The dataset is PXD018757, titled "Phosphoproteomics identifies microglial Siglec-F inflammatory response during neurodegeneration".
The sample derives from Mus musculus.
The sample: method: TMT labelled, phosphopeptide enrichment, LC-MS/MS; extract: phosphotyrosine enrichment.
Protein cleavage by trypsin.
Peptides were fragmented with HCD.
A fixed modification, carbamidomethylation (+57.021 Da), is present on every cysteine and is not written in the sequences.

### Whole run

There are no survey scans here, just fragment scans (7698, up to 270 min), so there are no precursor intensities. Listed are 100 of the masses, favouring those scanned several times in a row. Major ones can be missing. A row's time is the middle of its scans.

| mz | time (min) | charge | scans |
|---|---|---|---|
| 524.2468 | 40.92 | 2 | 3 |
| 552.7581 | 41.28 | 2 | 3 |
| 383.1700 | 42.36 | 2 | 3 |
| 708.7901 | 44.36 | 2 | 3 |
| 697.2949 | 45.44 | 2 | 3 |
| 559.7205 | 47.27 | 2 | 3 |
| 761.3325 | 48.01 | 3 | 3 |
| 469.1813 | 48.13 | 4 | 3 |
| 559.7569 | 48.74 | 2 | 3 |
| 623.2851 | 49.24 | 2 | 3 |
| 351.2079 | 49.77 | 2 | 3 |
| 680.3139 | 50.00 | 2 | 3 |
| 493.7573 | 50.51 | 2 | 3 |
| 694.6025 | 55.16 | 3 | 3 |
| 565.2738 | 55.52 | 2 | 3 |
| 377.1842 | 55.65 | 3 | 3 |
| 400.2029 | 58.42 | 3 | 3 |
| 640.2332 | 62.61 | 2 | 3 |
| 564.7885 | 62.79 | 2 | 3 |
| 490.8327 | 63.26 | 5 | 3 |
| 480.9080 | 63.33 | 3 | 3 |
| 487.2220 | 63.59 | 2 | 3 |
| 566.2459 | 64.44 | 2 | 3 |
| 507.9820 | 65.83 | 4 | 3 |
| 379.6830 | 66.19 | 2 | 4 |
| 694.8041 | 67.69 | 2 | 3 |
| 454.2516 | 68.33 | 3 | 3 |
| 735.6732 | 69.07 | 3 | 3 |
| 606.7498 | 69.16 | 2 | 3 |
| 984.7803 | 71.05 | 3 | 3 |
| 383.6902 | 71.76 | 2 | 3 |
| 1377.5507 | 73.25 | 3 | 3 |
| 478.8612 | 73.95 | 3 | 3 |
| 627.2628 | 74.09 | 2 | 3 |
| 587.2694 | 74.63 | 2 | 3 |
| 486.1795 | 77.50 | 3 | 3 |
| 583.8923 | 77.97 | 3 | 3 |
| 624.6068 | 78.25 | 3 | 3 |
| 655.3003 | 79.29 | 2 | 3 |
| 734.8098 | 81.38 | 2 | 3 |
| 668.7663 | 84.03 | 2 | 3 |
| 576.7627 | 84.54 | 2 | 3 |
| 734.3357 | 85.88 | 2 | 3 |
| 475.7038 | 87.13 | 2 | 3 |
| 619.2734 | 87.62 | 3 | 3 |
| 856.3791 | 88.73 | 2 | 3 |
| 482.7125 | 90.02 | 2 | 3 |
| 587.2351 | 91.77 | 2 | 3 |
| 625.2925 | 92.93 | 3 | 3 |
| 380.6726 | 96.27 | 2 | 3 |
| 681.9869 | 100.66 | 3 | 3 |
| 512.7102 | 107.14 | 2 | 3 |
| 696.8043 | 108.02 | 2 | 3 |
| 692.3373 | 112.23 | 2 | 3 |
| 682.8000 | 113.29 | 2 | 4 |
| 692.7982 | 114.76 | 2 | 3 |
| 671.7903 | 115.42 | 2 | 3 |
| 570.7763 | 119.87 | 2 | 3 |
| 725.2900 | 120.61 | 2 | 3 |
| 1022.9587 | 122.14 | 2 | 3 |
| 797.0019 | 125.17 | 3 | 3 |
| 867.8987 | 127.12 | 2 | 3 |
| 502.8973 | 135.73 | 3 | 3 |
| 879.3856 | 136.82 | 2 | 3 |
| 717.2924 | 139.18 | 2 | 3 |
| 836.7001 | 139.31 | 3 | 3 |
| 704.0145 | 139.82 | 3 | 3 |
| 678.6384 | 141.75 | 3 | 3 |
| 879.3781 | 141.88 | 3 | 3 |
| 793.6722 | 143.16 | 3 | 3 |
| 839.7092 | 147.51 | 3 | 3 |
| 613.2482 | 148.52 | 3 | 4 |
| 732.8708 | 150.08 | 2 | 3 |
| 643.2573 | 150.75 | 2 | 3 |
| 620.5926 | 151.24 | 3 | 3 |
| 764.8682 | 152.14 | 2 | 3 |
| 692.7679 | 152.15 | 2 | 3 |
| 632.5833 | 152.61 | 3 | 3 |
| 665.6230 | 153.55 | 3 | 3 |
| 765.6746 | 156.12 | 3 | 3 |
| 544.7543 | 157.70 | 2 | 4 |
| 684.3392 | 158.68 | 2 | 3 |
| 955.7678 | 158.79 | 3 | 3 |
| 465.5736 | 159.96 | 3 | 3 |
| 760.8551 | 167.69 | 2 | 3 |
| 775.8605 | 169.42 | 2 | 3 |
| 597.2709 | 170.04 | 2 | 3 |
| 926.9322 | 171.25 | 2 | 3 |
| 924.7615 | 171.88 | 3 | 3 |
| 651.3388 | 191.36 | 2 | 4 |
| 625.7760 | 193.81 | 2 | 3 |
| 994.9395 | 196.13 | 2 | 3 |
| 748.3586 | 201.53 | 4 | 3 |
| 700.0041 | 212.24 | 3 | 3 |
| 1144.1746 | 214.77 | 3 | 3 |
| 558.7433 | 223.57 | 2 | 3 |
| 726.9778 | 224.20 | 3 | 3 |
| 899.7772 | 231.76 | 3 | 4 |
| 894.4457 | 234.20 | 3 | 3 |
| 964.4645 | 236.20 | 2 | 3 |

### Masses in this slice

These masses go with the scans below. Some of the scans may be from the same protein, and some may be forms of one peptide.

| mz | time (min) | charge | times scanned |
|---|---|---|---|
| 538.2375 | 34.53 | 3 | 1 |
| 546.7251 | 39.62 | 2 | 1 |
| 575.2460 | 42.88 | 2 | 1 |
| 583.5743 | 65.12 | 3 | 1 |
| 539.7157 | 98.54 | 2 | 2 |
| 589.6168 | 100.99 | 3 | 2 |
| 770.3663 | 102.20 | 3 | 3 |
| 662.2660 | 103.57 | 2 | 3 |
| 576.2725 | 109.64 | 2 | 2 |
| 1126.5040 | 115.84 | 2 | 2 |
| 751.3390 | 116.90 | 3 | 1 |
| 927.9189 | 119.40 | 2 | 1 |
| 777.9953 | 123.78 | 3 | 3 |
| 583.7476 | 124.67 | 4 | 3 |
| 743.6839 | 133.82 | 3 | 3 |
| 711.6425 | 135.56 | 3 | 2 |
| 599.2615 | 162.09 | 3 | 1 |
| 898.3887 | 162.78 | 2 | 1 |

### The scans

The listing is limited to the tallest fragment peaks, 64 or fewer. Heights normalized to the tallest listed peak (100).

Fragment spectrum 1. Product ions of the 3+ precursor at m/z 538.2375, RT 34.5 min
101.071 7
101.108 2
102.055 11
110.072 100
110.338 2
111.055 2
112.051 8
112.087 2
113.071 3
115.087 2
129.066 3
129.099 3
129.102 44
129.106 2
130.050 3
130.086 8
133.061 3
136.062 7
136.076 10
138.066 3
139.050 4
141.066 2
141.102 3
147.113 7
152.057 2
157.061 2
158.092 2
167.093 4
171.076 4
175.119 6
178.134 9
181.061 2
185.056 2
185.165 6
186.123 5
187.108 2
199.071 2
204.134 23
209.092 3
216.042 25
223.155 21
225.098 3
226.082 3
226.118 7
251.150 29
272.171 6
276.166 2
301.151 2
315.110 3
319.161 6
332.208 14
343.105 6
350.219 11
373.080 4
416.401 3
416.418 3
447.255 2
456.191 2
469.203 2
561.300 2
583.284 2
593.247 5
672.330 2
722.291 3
Explained peaks: 147.113 [y1+], 204.134 [y2+], 319.161 [y3+], 447.255 [y4+], 561.300 [y5+], 251.150 [b2+], 350.219 [b3+], 593.247 [b4+], 722.291 [b5+], 129.102 [y1-H2O+], 130.086 [y1-NH3+], 186.123 [y2-H2O+], 187.108 [y2-NH3+], 301.151 [y3-H2O+], 672.330 [y6-NH3+], 332.208 [b3-H2O+], 223.155 [a2+], 315.110 [internal-VY[Phospho]-CO], 343.105 [internal-VY[Phospho]], 373.080 [internal-Y[Phospho]E], 456.191 [internal-LVY[Phospho]], 101.071 [imm Q], 101.108 [imm K], 102.055 [imm E], 110.072 [imm H], 136.076 [imm Y], 216.042 [imm Y(ph)]
Top hit: HLVY[Phospho]ESDQNKDGK (firm, 99%)

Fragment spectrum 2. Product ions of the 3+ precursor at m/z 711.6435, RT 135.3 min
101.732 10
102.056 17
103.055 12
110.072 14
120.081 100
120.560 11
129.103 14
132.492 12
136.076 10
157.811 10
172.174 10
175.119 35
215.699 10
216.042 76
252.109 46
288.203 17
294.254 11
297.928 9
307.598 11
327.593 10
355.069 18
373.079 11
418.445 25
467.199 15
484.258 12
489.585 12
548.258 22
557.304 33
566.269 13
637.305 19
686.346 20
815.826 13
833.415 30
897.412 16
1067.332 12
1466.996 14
Explained peaks: 175.119 [y1+], 288.203 [y2+], 897.412 [y7+], 252.109 [b2+], 467.199 [b4+], 566.269 [b5+], 637.305 [b6+], 557.304 [y5-CH4SO+], 686.346 [y6-CH4SO+], 833.415 [y7-CH4SO+], 548.258 [b5-H2O+], 355.069 [internal-EY[Phospho]-H2O], 373.079 [internal-EY[Phospho]], 102.056 [imm E], 110.072 [imm H], 120.081 [imm F], 136.076 [imm Y], 216.042 [imm Y(ph)]
Top hit: NHQSVAEY[Phospho]NIFEGM[Oxidation]ELR (good, 90%)

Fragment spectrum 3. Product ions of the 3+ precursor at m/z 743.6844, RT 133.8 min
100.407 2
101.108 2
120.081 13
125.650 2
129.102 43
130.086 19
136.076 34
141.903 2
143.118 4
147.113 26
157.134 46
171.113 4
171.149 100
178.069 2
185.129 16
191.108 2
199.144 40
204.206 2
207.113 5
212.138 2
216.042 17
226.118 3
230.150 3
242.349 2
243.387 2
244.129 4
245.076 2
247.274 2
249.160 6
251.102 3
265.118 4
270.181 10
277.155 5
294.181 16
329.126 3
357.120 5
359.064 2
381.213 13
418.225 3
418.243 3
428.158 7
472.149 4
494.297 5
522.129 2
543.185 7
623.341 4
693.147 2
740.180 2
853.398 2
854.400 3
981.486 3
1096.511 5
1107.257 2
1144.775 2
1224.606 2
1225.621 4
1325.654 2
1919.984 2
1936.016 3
Explained peaks: 147.113 [y1+], 294.181 [y2+], 381.213 [y3+], 191.108 [y3++], 494.297 [y4+], 623.341 [y5+], 853.398 [y7+], 981.486 [y8+], 1096.511 [y9+], 1224.606 [y10+], 1325.654 [y11+], 199.144 [b2+], 270.181 [b3+], 129.102 [y1-H2O+], 130.086 [y1-NH3+], 277.155 [y2-NH3+], 171.149 [a2+], 143.118 [internal-VA-CO], 157.134 [internal-AI-CO], 171.113 [internal-VA], 185.129 [internal-AI], 212.138 [internal-TK-H2O], 230.150 [internal-TK], 244.129 [internal-KD], 245.076 [internal-DE], 265.118 [internal-YT], 329.126 [internal-IY[Phospho]-CO], 357.120 [internal-IY[Phospho]], 359.064 [internal-Y[Phospho]D], 428.158 [internal-AIY[Phospho]], 472.149 [internal-IY[Phospho]D], 522.129 [internal-Y[Phospho]DY], 543.185 [internal-AIY[Phospho]D], 101.108 [imm K], 120.081 [imm F], 136.076 [imm Y], 216.042 [imm Y(ph)]
Top hit: VVAIY[Phospho]DYTKDKDDELSFK (fair, 80%) / VVAIYDY[Phospho]TKDKDDELSFK (speculative, 20%)
These differ only in where the modification sits.

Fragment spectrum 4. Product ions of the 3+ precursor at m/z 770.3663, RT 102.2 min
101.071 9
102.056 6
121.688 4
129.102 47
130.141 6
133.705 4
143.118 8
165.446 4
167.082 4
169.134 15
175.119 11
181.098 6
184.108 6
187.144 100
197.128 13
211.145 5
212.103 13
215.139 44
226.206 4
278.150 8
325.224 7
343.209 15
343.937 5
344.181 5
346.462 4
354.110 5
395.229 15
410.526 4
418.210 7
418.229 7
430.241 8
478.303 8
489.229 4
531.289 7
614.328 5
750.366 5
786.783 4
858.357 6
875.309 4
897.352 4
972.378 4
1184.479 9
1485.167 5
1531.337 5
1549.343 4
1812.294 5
Explained peaks: 175.119 [y1+], 343.209 [y3+], 430.241 [y4+], 531.289 [y5+], 215.139 [b2+], 344.181 [b3+], 614.328 [y6-CH4SO+], 972.378 [y8-CH4SO+], 197.128 [b2-H2O+], 187.144 [a2+], 184.108 [internal-PN-CO], 212.103 [internal-PN], 325.224 [internal-PVK], 395.229 [internal-PPTV], 102.056 [imm E]
Top hit: TLEPVKPPTVPNDY[Phospho]M[Oxidation]TSPAR (tentative, 55%) / TLEPVKPPT[Phospho]VPNDYM[Oxidation]TSPAR (speculative, 30%)
These differ only in where the modification sits.

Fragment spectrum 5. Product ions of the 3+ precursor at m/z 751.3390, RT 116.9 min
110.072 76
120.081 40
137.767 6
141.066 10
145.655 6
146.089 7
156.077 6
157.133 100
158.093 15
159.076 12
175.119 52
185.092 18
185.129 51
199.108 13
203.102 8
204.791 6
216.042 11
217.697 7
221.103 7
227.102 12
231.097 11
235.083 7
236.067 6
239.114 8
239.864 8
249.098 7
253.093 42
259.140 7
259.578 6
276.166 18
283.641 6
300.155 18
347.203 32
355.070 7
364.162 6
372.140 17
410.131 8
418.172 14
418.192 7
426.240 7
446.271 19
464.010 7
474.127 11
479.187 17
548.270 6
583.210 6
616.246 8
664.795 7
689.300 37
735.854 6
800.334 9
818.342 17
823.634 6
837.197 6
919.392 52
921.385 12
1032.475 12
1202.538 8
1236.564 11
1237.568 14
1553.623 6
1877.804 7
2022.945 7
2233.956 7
Explained peaks: 175.119 [y1+], 276.166 [y2+], 347.203 [y3+], 446.271 [y4+], 689.300 [y5+], 818.342 [y6+], 919.392 [y7+], 1032.475 [y8+], 1236.564 [y10+], 185.129 [b2+], 300.155 [b3+], 158.093 [y1-NH3+], 259.140 [y2-NH3+], 800.334 [y6-H2O+], 157.133 [a2+], 141.066 [internal-TG-H2O], 159.076 [internal-TG], 199.108 [internal-PE-CO], 203.102 [internal-TE-CO], 221.103 [internal-HT-H2O], 227.102 [internal-PE], 231.097 [internal-TE], 239.114 [internal-HT], 253.093 [internal-HD], 364.162 [internal-PEH], 474.127 [internal-TEY[Phospho]], 479.187 [internal-DPEH], 616.246 [internal-PEHDH], 110.072 [imm H], 120.081 [imm F], 216.042 [imm Y(ph)], 1237.568 [y10+ M+1]
Top hit: IADPEHDHTGFLTEY[Phospho]VATR (firm, 99%)

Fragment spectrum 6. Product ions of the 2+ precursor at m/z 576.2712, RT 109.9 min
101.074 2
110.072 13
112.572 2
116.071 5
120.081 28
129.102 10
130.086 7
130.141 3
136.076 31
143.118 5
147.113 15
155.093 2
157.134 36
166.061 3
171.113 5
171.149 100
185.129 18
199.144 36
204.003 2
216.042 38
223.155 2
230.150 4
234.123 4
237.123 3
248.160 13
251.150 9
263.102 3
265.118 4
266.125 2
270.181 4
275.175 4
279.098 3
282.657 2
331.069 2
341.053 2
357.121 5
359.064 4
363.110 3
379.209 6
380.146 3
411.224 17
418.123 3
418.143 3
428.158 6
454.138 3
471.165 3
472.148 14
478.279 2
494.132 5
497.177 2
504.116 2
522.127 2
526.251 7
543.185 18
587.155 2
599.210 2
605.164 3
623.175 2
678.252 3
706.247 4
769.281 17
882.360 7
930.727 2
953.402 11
Explained peaks: 147.113 [y1+], 248.160 [y2+], 411.224 [y3+], 526.251 [y4+], 769.281 [y5+], 882.360 [y6+], 953.402 [y7+], 199.144 [b2+], 270.181 [b3+], 129.102 [y1-H2O+], 130.086 [y1-NH3+], 230.150 [y2-H2O+], 171.149 [a2+], 143.118 [internal-VA-CO], 157.134 [internal-AI-CO], 171.113 [internal-VA], 185.129 [internal-AI], 237.123 [internal-YT-CO], 265.118 [internal-YT], 279.098 [internal-DY], 331.069 [internal-Y[Phospho]D-CO], 357.121 [internal-IY[Phospho]], 359.064 [internal-Y[Phospho]D], 380.146 [internal-DYT], 428.158 [internal-AIY[Phospho]], 472.148 [internal-IY[Phospho]D], 522.127 [internal-Y[Phospho]DY], 543.185 [internal-AIY[Phospho]D], 623.175 [internal-Y[Phospho]DYT], 136.076 [imm Y], 216.042 [imm Y(ph)]
Top hit: VVAIY[Phospho]DYTK (firm, 99%)

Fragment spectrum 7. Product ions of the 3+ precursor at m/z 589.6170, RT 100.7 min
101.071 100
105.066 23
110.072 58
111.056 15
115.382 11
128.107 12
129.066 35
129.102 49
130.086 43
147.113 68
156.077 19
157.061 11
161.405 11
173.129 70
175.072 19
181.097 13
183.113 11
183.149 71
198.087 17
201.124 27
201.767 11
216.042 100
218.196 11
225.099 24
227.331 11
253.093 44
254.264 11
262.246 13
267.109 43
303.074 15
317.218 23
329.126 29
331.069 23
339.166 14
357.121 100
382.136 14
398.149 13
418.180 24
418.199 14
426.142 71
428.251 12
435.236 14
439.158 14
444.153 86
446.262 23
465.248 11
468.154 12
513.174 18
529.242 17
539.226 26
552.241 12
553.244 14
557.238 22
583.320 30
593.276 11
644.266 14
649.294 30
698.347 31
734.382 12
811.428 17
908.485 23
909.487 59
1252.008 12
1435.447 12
Explained peaks: 147.113 [y1+], 317.218 [y3+], 446.262 [y4+], 583.320 [y5+], 698.347 [y6+], 811.428 [y7+], 908.485 [y8+], 357.121 [b2+], 444.153 [b3+], 557.238 [b4+], 644.266 [b5+], 129.102 [y1-H2O+], 130.086 [y1-NH3+], 428.251 [y4-H2O+], 426.142 [b3-H2O+], 539.226 [b4-H2O+], 329.126 [a2+], 529.242 [a4+], 382.136 [internal-DHE], 439.158 [internal-DHEG], 649.294 [internal-PIDHEG], 101.071 [imm Q], 110.072 [imm H], 216.042 [imm Y(ph)]
Top hit: IY[Phospho]SLSSQPIDHEGIK (firm, 99%)

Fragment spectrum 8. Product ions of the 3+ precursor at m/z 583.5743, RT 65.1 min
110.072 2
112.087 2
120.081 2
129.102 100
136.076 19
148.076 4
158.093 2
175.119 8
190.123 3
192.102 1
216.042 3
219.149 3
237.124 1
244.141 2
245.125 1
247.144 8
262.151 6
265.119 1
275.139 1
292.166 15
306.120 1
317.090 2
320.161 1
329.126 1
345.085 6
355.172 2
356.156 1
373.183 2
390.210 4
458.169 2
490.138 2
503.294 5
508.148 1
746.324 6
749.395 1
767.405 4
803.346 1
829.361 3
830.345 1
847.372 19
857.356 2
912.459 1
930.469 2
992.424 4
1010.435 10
Explained peaks: none made
Top hit: no peptide assigned

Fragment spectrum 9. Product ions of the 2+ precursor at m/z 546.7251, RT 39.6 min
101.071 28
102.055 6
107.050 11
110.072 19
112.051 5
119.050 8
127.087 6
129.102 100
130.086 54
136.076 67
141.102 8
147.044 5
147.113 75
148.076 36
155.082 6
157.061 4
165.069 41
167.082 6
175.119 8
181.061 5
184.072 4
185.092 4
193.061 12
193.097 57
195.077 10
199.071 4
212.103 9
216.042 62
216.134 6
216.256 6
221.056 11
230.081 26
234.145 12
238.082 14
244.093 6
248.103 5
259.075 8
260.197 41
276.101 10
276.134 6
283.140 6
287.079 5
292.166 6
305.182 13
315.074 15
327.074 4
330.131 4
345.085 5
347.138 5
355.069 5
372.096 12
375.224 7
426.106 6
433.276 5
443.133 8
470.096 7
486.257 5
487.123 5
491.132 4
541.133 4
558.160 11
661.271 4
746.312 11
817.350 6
Explained peaks: 147.113 [y1+], 260.197 [y2+], 375.224 [y3+], 746.312 [y5+], 817.350 [y6+], 276.101 [b2+], 347.138 [b3+], 129.102 [y1-H2O+], 130.086 [y1-NH3+], 486.257 [y4-NH3+], 212.103 [b2-CH4SO+], 259.075 [b2-NH3+], 283.140 [b3-CH4SO+], 248.103 [a2+], 443.133 [internal-QAY[Phospho]], 487.123 [internal-Y[Phospho]QD], 558.160 [internal-AY[Phospho]QD], 101.071 [imm Q], 136.076 [imm Y], 216.042 [imm Y(ph)]
Top hit: M[Oxidation]QAY[Phospho]QDIK (firm, 99%)

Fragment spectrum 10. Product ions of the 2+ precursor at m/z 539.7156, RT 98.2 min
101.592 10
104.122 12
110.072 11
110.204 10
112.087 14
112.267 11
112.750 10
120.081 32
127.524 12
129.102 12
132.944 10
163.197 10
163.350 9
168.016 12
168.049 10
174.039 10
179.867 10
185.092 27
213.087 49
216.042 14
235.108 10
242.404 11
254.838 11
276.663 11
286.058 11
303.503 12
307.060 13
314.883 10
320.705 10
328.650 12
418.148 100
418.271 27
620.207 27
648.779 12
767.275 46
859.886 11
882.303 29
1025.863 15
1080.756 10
Explained peaks: 418.148 [y2+], 620.207 [y4+], 767.275 [y5+], 882.303 [y6+], 112.087 [imm R-NH3], 120.081 [imm F], 216.042 [imm Y(ph)]
Top hit: VPDFSDY[Phospho]R (firm, 99%)

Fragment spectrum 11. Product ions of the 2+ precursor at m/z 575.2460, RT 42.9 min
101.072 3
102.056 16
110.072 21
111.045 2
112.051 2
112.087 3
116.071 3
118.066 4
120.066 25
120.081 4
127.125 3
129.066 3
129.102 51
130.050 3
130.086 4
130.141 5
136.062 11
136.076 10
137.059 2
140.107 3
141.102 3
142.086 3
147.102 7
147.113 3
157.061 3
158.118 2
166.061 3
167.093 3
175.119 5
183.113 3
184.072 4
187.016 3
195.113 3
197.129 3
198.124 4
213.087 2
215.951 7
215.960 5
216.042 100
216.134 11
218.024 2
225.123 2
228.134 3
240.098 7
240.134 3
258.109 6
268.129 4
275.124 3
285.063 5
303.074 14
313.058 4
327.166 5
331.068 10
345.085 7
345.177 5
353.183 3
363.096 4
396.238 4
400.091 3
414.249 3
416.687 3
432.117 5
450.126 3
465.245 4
Explained peaks: 120.066 [y1+], 363.096 [y2+], 450.126 [y3+], 216.134 [b2+], 345.177 [b3+], 102.056 [y1-H2O+], 345.085 [y2-H2O+], 432.117 [y3-H2O+], 198.124 [b2-H2O+], 327.166 [b3-H2O+], 101.072 [imm Q], 136.076 [imm Y], 216.042 [imm Y(ph)]
Top hit: SKEQLNSY[Phospho]T (good, 90%)

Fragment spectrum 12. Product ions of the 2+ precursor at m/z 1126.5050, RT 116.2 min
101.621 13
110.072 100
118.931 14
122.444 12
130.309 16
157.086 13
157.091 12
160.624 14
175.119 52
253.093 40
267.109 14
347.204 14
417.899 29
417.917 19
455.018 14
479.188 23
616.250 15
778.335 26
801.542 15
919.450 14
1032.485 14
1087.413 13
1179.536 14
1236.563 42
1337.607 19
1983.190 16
The same neutral mass as scan 5, at another charge. Shared peaks include scan 5's y1+, y3+, y8+ and y10+.
Explained peaks: 175.119 [y1+], 347.204 [y3+], 1032.485 [y8+], 1179.536 [y9+], 1236.563 [y10+], 1337.607 [y11+], 778.335 [b7+], 253.093 [internal-HD], 267.109 [internal-EH], 479.188 [internal-DPEH], 616.250 [internal-PEHDH], 110.072 [imm H]
Top hit: IADPEHDHTGFLTEY[Phospho]VATR (good, 90%)

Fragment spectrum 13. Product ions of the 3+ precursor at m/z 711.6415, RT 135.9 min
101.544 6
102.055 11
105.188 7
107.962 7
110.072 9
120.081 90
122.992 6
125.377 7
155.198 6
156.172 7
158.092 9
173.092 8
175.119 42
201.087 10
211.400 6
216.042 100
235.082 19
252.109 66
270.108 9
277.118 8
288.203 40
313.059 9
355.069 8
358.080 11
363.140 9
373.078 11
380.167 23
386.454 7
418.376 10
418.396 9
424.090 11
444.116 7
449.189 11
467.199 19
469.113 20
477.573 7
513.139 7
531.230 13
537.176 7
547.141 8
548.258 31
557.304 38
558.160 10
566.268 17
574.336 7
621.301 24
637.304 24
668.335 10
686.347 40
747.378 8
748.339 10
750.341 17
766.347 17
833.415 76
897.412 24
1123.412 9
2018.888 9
The same precursor as scan 2. The peaks in common include that scan's b2+, b4+, b5+, b6+, y1+, y2+ and y7+.
Explained peaks: 175.119 [y1+], 288.203 [y2+], 621.301 [y5+], 750.341 [y6+], 897.412 [y7+], 252.109 [b2+], 380.167 [b3+], 467.199 [b4+], 566.268 [b5+], 637.304 [b6+], 766.347 [b7+], 1123.412 [b9+], 158.092 [y1-NH3+], 557.304 [y5-CH4SO+], 686.347 [y6-CH4SO+], 833.415 [y7-CH4SO+], 235.082 [b2-NH3+], 363.140 [b3-NH3+], 449.189 [b4-H2O+], 548.258 [b5-H2O+], 748.339 [b7-H2O+], 173.092 [internal-AE-CO], 201.087 [internal-AE], 277.118 [internal-FE], 355.069 [internal-EY[Phospho]-H2O], 358.080 [internal-Y[Phospho]N], 373.078 [internal-EY[Phospho]], 444.116 [internal-AEY[Phospho]], 558.160 [internal-AEY[Phospho]N], 102.055 [imm E], 110.072 [imm H], 120.081 [imm F], 216.042 [imm Y(ph)]
Top hit: NHQSVAEY[Phospho]NIFEGM[Oxidation]ELR (firm, 99%)

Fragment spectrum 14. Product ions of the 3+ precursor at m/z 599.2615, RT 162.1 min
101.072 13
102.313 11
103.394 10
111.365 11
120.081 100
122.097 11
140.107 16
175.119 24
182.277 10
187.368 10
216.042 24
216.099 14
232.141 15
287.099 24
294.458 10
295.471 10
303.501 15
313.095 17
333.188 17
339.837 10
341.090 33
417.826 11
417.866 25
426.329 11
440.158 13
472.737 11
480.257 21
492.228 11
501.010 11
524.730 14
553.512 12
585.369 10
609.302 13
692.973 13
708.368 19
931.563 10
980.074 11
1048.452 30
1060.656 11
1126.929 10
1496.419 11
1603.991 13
Explained peaks: 175.119 [y1+], 232.141 [y2+], 333.188 [y3+], 480.257 [y4+], 609.302 [y5+], 708.368 [y6+], 1048.452 [y8+], 524.730 [y8++], 287.099 [b3+], 440.158 [internal-PY[Phospho]V], 101.072 [imm Q], 120.081 [imm F], 216.042 [imm Y(ph)]
Top hit: NGDVSQFPY[Phospho]VEFTGR (firm, 99%)

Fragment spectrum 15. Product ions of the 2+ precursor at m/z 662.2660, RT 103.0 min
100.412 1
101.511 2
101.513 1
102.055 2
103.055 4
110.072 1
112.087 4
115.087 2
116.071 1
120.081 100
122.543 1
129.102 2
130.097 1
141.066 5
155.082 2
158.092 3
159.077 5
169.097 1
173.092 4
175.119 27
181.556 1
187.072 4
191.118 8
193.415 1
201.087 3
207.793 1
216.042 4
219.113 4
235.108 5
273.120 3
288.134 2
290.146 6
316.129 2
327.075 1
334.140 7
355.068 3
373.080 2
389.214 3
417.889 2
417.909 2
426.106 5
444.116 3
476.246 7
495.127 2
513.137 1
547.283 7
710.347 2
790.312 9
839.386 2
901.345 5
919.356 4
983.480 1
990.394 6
Explained peaks: 175.119 [y1+], 290.146 [y2+], 389.214 [y3+], 476.246 [y4+], 547.283 [y5+], 790.312 [y6+], 919.356 [y7+], 990.394 [y8+], 187.072 [b2+], 334.140 [b3+], 158.092 [y1-NH3+], 273.120 [y2-NH3+], 901.345 [y7-H2O+], 316.129 [b3-H2O+], 159.077 [a2+], 173.092 [internal-AE-CO], 191.118 [internal-FA-CO], 201.087 [internal-AE], 219.113 [internal-FA], 355.068 [internal-EY[Phospho]-H2O], 373.080 [internal-EY[Phospho]], 426.106 [internal-AEY[Phospho]-H2O], 444.116 [internal-AEY[Phospho]], 102.055 [imm E], 112.087 [imm R-NH3], 120.081 [imm F], 216.042 [imm Y(ph)]
Top hit: ADFAEY[Phospho]ASVDR (firm, 99%)

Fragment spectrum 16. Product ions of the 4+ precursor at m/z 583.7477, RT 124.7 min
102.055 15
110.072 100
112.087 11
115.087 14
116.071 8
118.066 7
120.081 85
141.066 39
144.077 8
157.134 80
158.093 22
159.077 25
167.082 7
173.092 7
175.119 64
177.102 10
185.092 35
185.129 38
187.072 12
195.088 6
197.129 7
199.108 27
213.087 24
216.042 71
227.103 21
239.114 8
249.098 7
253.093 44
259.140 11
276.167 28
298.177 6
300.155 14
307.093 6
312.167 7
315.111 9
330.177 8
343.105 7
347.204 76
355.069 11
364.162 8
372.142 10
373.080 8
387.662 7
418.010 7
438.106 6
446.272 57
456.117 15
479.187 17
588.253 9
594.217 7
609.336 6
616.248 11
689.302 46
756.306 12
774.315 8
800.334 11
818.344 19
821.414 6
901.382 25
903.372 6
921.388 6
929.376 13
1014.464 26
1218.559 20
Against scan 5, the neutral mass is about 79.97 Da heavier. Recurring here: that scan's b2+, b3+, y1+, y2+, y3+, y4+, y5+ and y6+.
Explained peaks: 175.119 [y1+], 276.167 [y2+], 347.204 [y3+], 446.272 [y4+], 689.302 [y5+], 818.344 [y6+], 185.129 [b2+], 300.155 [b3+], 158.093 [y1-NH3+], 259.140 [y2-NH3+], 330.177 [y3-NH3+], 800.334 [y6-H2O+], 901.382 [y7-H3PO4+], 1014.464 [y8-H3PO4+], 1218.559 [y10-H3PO4+], 157.134 [a2+], 141.066 [internal-TG-H2O], 159.077 [internal-TG], 173.092 [internal-AT], 185.092 [internal-DP-CO], 187.072 [internal-AD], 199.108 [internal-PE-CO], 213.087 [internal-DP], 227.103 [internal-PE], 239.114 [internal-HT], 253.093 [internal-HD], 315.111 [internal-Y[Phospho]V-CO], 343.105 [internal-Y[Phospho]V], 355.069 [internal-EY[Phospho]-H2O], 364.162 [internal-PEH], 373.080 [internal-EY[Phospho]], 479.187 [internal-DPEH], 616.248 [internal-PEHDH], 102.055 [imm E], 110.072 [imm H], 112.087 [imm R-NH3], 120.081 [imm F], 216.042 [imm Y(ph)]
Top hit: IADPEHDHTGFLT[Phospho]EY[Phospho]VATR (firm, 98%)

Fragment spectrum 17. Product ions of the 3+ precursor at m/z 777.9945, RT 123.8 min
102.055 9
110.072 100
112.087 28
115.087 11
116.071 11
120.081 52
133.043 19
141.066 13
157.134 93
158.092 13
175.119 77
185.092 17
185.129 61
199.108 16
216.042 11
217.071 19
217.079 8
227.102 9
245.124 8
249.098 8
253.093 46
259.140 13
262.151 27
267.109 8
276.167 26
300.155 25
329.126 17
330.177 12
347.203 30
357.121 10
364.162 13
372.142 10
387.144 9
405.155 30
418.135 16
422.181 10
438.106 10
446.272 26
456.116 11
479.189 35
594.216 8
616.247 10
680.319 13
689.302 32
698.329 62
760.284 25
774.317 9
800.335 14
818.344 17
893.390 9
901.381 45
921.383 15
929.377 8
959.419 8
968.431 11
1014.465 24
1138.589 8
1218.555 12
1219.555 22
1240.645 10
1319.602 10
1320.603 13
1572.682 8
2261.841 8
The same neutral mass as scan 16, in a different charge state. The peaks in common include that scan's b2+, b3+, y1+, y2+, y3+, y4+, y5+ and y6+.
Explained peaks: 175.119 [y1+], 276.167 [y2+], 347.203 [y3+], 446.272 [y4+], 689.302 [y5+], 818.344 [y6+], 185.129 [b2+], 300.155 [b3+], 158.092 [y1-NH3+], 259.140 [y2-NH3+], 330.177 [y3-NH3+], 800.335 [y6-H2O+], 901.381 [y7-H3PO4+], 1014.465 [y8-H3PO4+], 1218.555 [y10-H3PO4+], 1319.602 [y11-H3PO4+], 157.134 [a2+], 199.108 [internal-PE-CO], 227.102 [internal-PE], 249.098 [internal-EH-H2O], 253.093 [internal-HD], 267.109 [internal-EH], 364.162 [internal-PEH], 479.189 [internal-DPEH], 616.247 [internal-PEHDH], 102.055 [imm E], 110.072 [imm H], 112.087 [imm R-NH3], 120.081 [imm F], 216.042 [imm Y(ph)], 1320.603 [y11-H3PO4+ M+1]
Top hit: IADPEHDHTGFLT[Phospho]EY[Phospho]VATR (firm, 99%)

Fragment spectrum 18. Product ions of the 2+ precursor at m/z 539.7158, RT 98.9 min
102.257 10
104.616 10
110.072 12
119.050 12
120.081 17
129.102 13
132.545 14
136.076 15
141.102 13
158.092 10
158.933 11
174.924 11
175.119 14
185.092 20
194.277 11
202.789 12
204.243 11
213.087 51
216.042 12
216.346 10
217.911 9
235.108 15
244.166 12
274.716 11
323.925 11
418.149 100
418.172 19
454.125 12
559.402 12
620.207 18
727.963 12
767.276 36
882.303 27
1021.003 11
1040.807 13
Same precursor as scan 10. Shared peaks include that scan's y2+, y4+, y5+ and y6+.
Explained peaks: 175.119 [y1+], 418.149 [y2+], 620.207 [y4+], 767.276 [y5+], 882.303 [y6+], 158.092 [y1-NH3+], 120.081 [imm F], 136.076 [imm Y], 216.042 [imm Y(ph)]
Top hit: VPDFSDY[Phospho]R (firm, 99%)

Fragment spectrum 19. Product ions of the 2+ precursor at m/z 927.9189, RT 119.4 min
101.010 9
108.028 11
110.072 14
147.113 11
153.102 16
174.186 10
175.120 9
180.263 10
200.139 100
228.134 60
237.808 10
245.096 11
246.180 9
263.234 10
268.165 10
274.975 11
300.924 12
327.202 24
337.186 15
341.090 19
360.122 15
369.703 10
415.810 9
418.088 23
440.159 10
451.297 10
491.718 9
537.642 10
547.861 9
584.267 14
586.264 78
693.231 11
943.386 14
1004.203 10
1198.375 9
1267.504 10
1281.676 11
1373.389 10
Explained peaks: 147.113 [y1+], 246.180 [y2+], 586.264 [y4+], 228.134 [b2+], 327.202 [b3+], 200.139 [a2+], 245.096 [internal-PM[Oxidation]], 341.090 [internal-PY[Phospho]], 360.122 [internal-PM[Oxidation]D], 440.159 [internal-PY[Phospho]V], 584.267 [internal-PNGLSD]
Top hit: NLVPM[Oxidation]DPNGLSDPY[Phospho]VK (good, 90%)

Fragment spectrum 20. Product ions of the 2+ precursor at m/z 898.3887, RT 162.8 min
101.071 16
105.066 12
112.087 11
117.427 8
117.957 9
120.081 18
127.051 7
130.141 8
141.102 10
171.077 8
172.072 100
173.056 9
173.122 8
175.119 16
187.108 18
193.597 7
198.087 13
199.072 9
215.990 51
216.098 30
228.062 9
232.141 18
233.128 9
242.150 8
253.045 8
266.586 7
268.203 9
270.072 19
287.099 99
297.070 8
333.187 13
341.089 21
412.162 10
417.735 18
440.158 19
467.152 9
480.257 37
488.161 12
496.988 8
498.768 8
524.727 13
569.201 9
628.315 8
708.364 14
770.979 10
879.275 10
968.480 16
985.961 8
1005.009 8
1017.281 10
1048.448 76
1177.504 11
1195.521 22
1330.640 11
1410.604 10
Same neutral mass as scan 14, at another charge. Shared peaks include scan 14's b3+, y1+, y2+, y3+, y4+, y6+, y8+ and y8++.
Explained peaks: 175.119 [y1+], 232.141 [y2+], 333.187 [y3+], 480.257 [y4+], 708.364 [y6+], 1048.448 [y8+], 524.727 [y8++], 1195.521 [y9+], 1410.604 [y11+], 172.072 [b2+], 287.099 [b3+], 1177.504 [y9-H2O+], 270.072 [b3-NH3+], 173.056 [internal-GD], 187.108 [internal-VS], 198.087 [internal-SQ-H2O], 216.098 [internal-SQ], 341.089 [internal-PY[Phospho]], 440.158 [internal-PY[Phospho]V], 488.161 [internal-FPY[Phospho]], 569.201 [internal-PY[Phospho]VE], 101.071 [imm Q], 112.087 [imm R-NH3], 120.081 [imm F]
Top hit: NGDVSQFPY[Phospho]VEFTGR (firm, 99%)

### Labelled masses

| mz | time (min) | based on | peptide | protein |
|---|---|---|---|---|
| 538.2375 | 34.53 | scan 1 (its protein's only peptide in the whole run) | HLVY[Phospho]ESDQNKDGK | Calu (rests on one peptide) |
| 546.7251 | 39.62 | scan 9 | M[Oxidation]QAY[Phospho]QDIK | Gpm6b |
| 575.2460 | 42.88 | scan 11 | SKEQLNSY[Phospho]T | Gpm6b |
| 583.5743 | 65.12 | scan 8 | unassigned | - |
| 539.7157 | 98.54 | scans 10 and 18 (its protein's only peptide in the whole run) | VPDFSDY[Phospho]R | Uqcrfs1 (rests on one peptide) |
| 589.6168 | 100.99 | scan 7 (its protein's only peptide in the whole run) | IY[Phospho]SLSSQPIDHEGIK | Pacs1 (rests on one peptide) |
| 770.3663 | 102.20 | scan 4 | TLEPVKPPTVPNDY[Phospho]M[Oxidation]TSPAR (site uncertain) | Abi1 |
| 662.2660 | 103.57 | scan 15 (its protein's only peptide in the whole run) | ADFAEY[Phospho]ASVDR | Pag1 (rests on one peptide) |
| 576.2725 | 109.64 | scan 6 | VVAIY[Phospho]DYTK | Abi1 (or a close relative) |
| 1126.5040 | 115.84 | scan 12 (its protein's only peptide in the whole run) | IADPEHDHTGFLTEY[Phospho]VATR | Mapk3 (rests on one peptide) |
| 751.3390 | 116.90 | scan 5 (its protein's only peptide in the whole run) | IADPEHDHTGFLTEY[Phospho]VATR | Mapk3 (rests on one peptide) |
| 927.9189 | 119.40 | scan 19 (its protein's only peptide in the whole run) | NLVPM[Oxidation]DPNGLSDPY[Phospho]VK | Prkcb (rests on one peptide) |
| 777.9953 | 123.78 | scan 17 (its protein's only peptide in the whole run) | IADPEHDHTGFLT[Phospho]EY[Phospho]VATR | Mapk3 (rests on one peptide) |
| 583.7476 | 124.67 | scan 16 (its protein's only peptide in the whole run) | IADPEHDHTGFLT[Phospho]EY[Phospho]VATR | Mapk3 (rests on one peptide) |
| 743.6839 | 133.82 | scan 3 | VVAIY[Phospho]DYTKDKDDELSFK (site uncertain) | Abi1 |
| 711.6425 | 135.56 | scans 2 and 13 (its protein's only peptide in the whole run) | NHQSVAEY[Phospho]NIFEGM[Oxidation]ELR | Dpysl3 (rests on one peptide) |
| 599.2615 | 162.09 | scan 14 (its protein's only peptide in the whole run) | NGDVSQFPY[Phospho]VEFTGR | Tmem106b (rests on one peptide) |
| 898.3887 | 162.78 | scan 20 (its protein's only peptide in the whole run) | NGDVSQFPY[Phospho]VEFTGR | Tmem106b (rests on one peptide) |

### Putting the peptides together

- Scans 3, 4 and 6: 3 peptides of Abl interactor 1 (Abi1, Q8CBW3). These scans cover residues 200-219 and 424-441 of its 481 residues. 1 of the peptides could also come from a close relative.
- Scans 9 and 11: 2 peptides of Neuronal membrane glycoprotein M6-b (Gpm6b, P35803). These scans cover residues 299-306 and 320-328 of its 328 residues.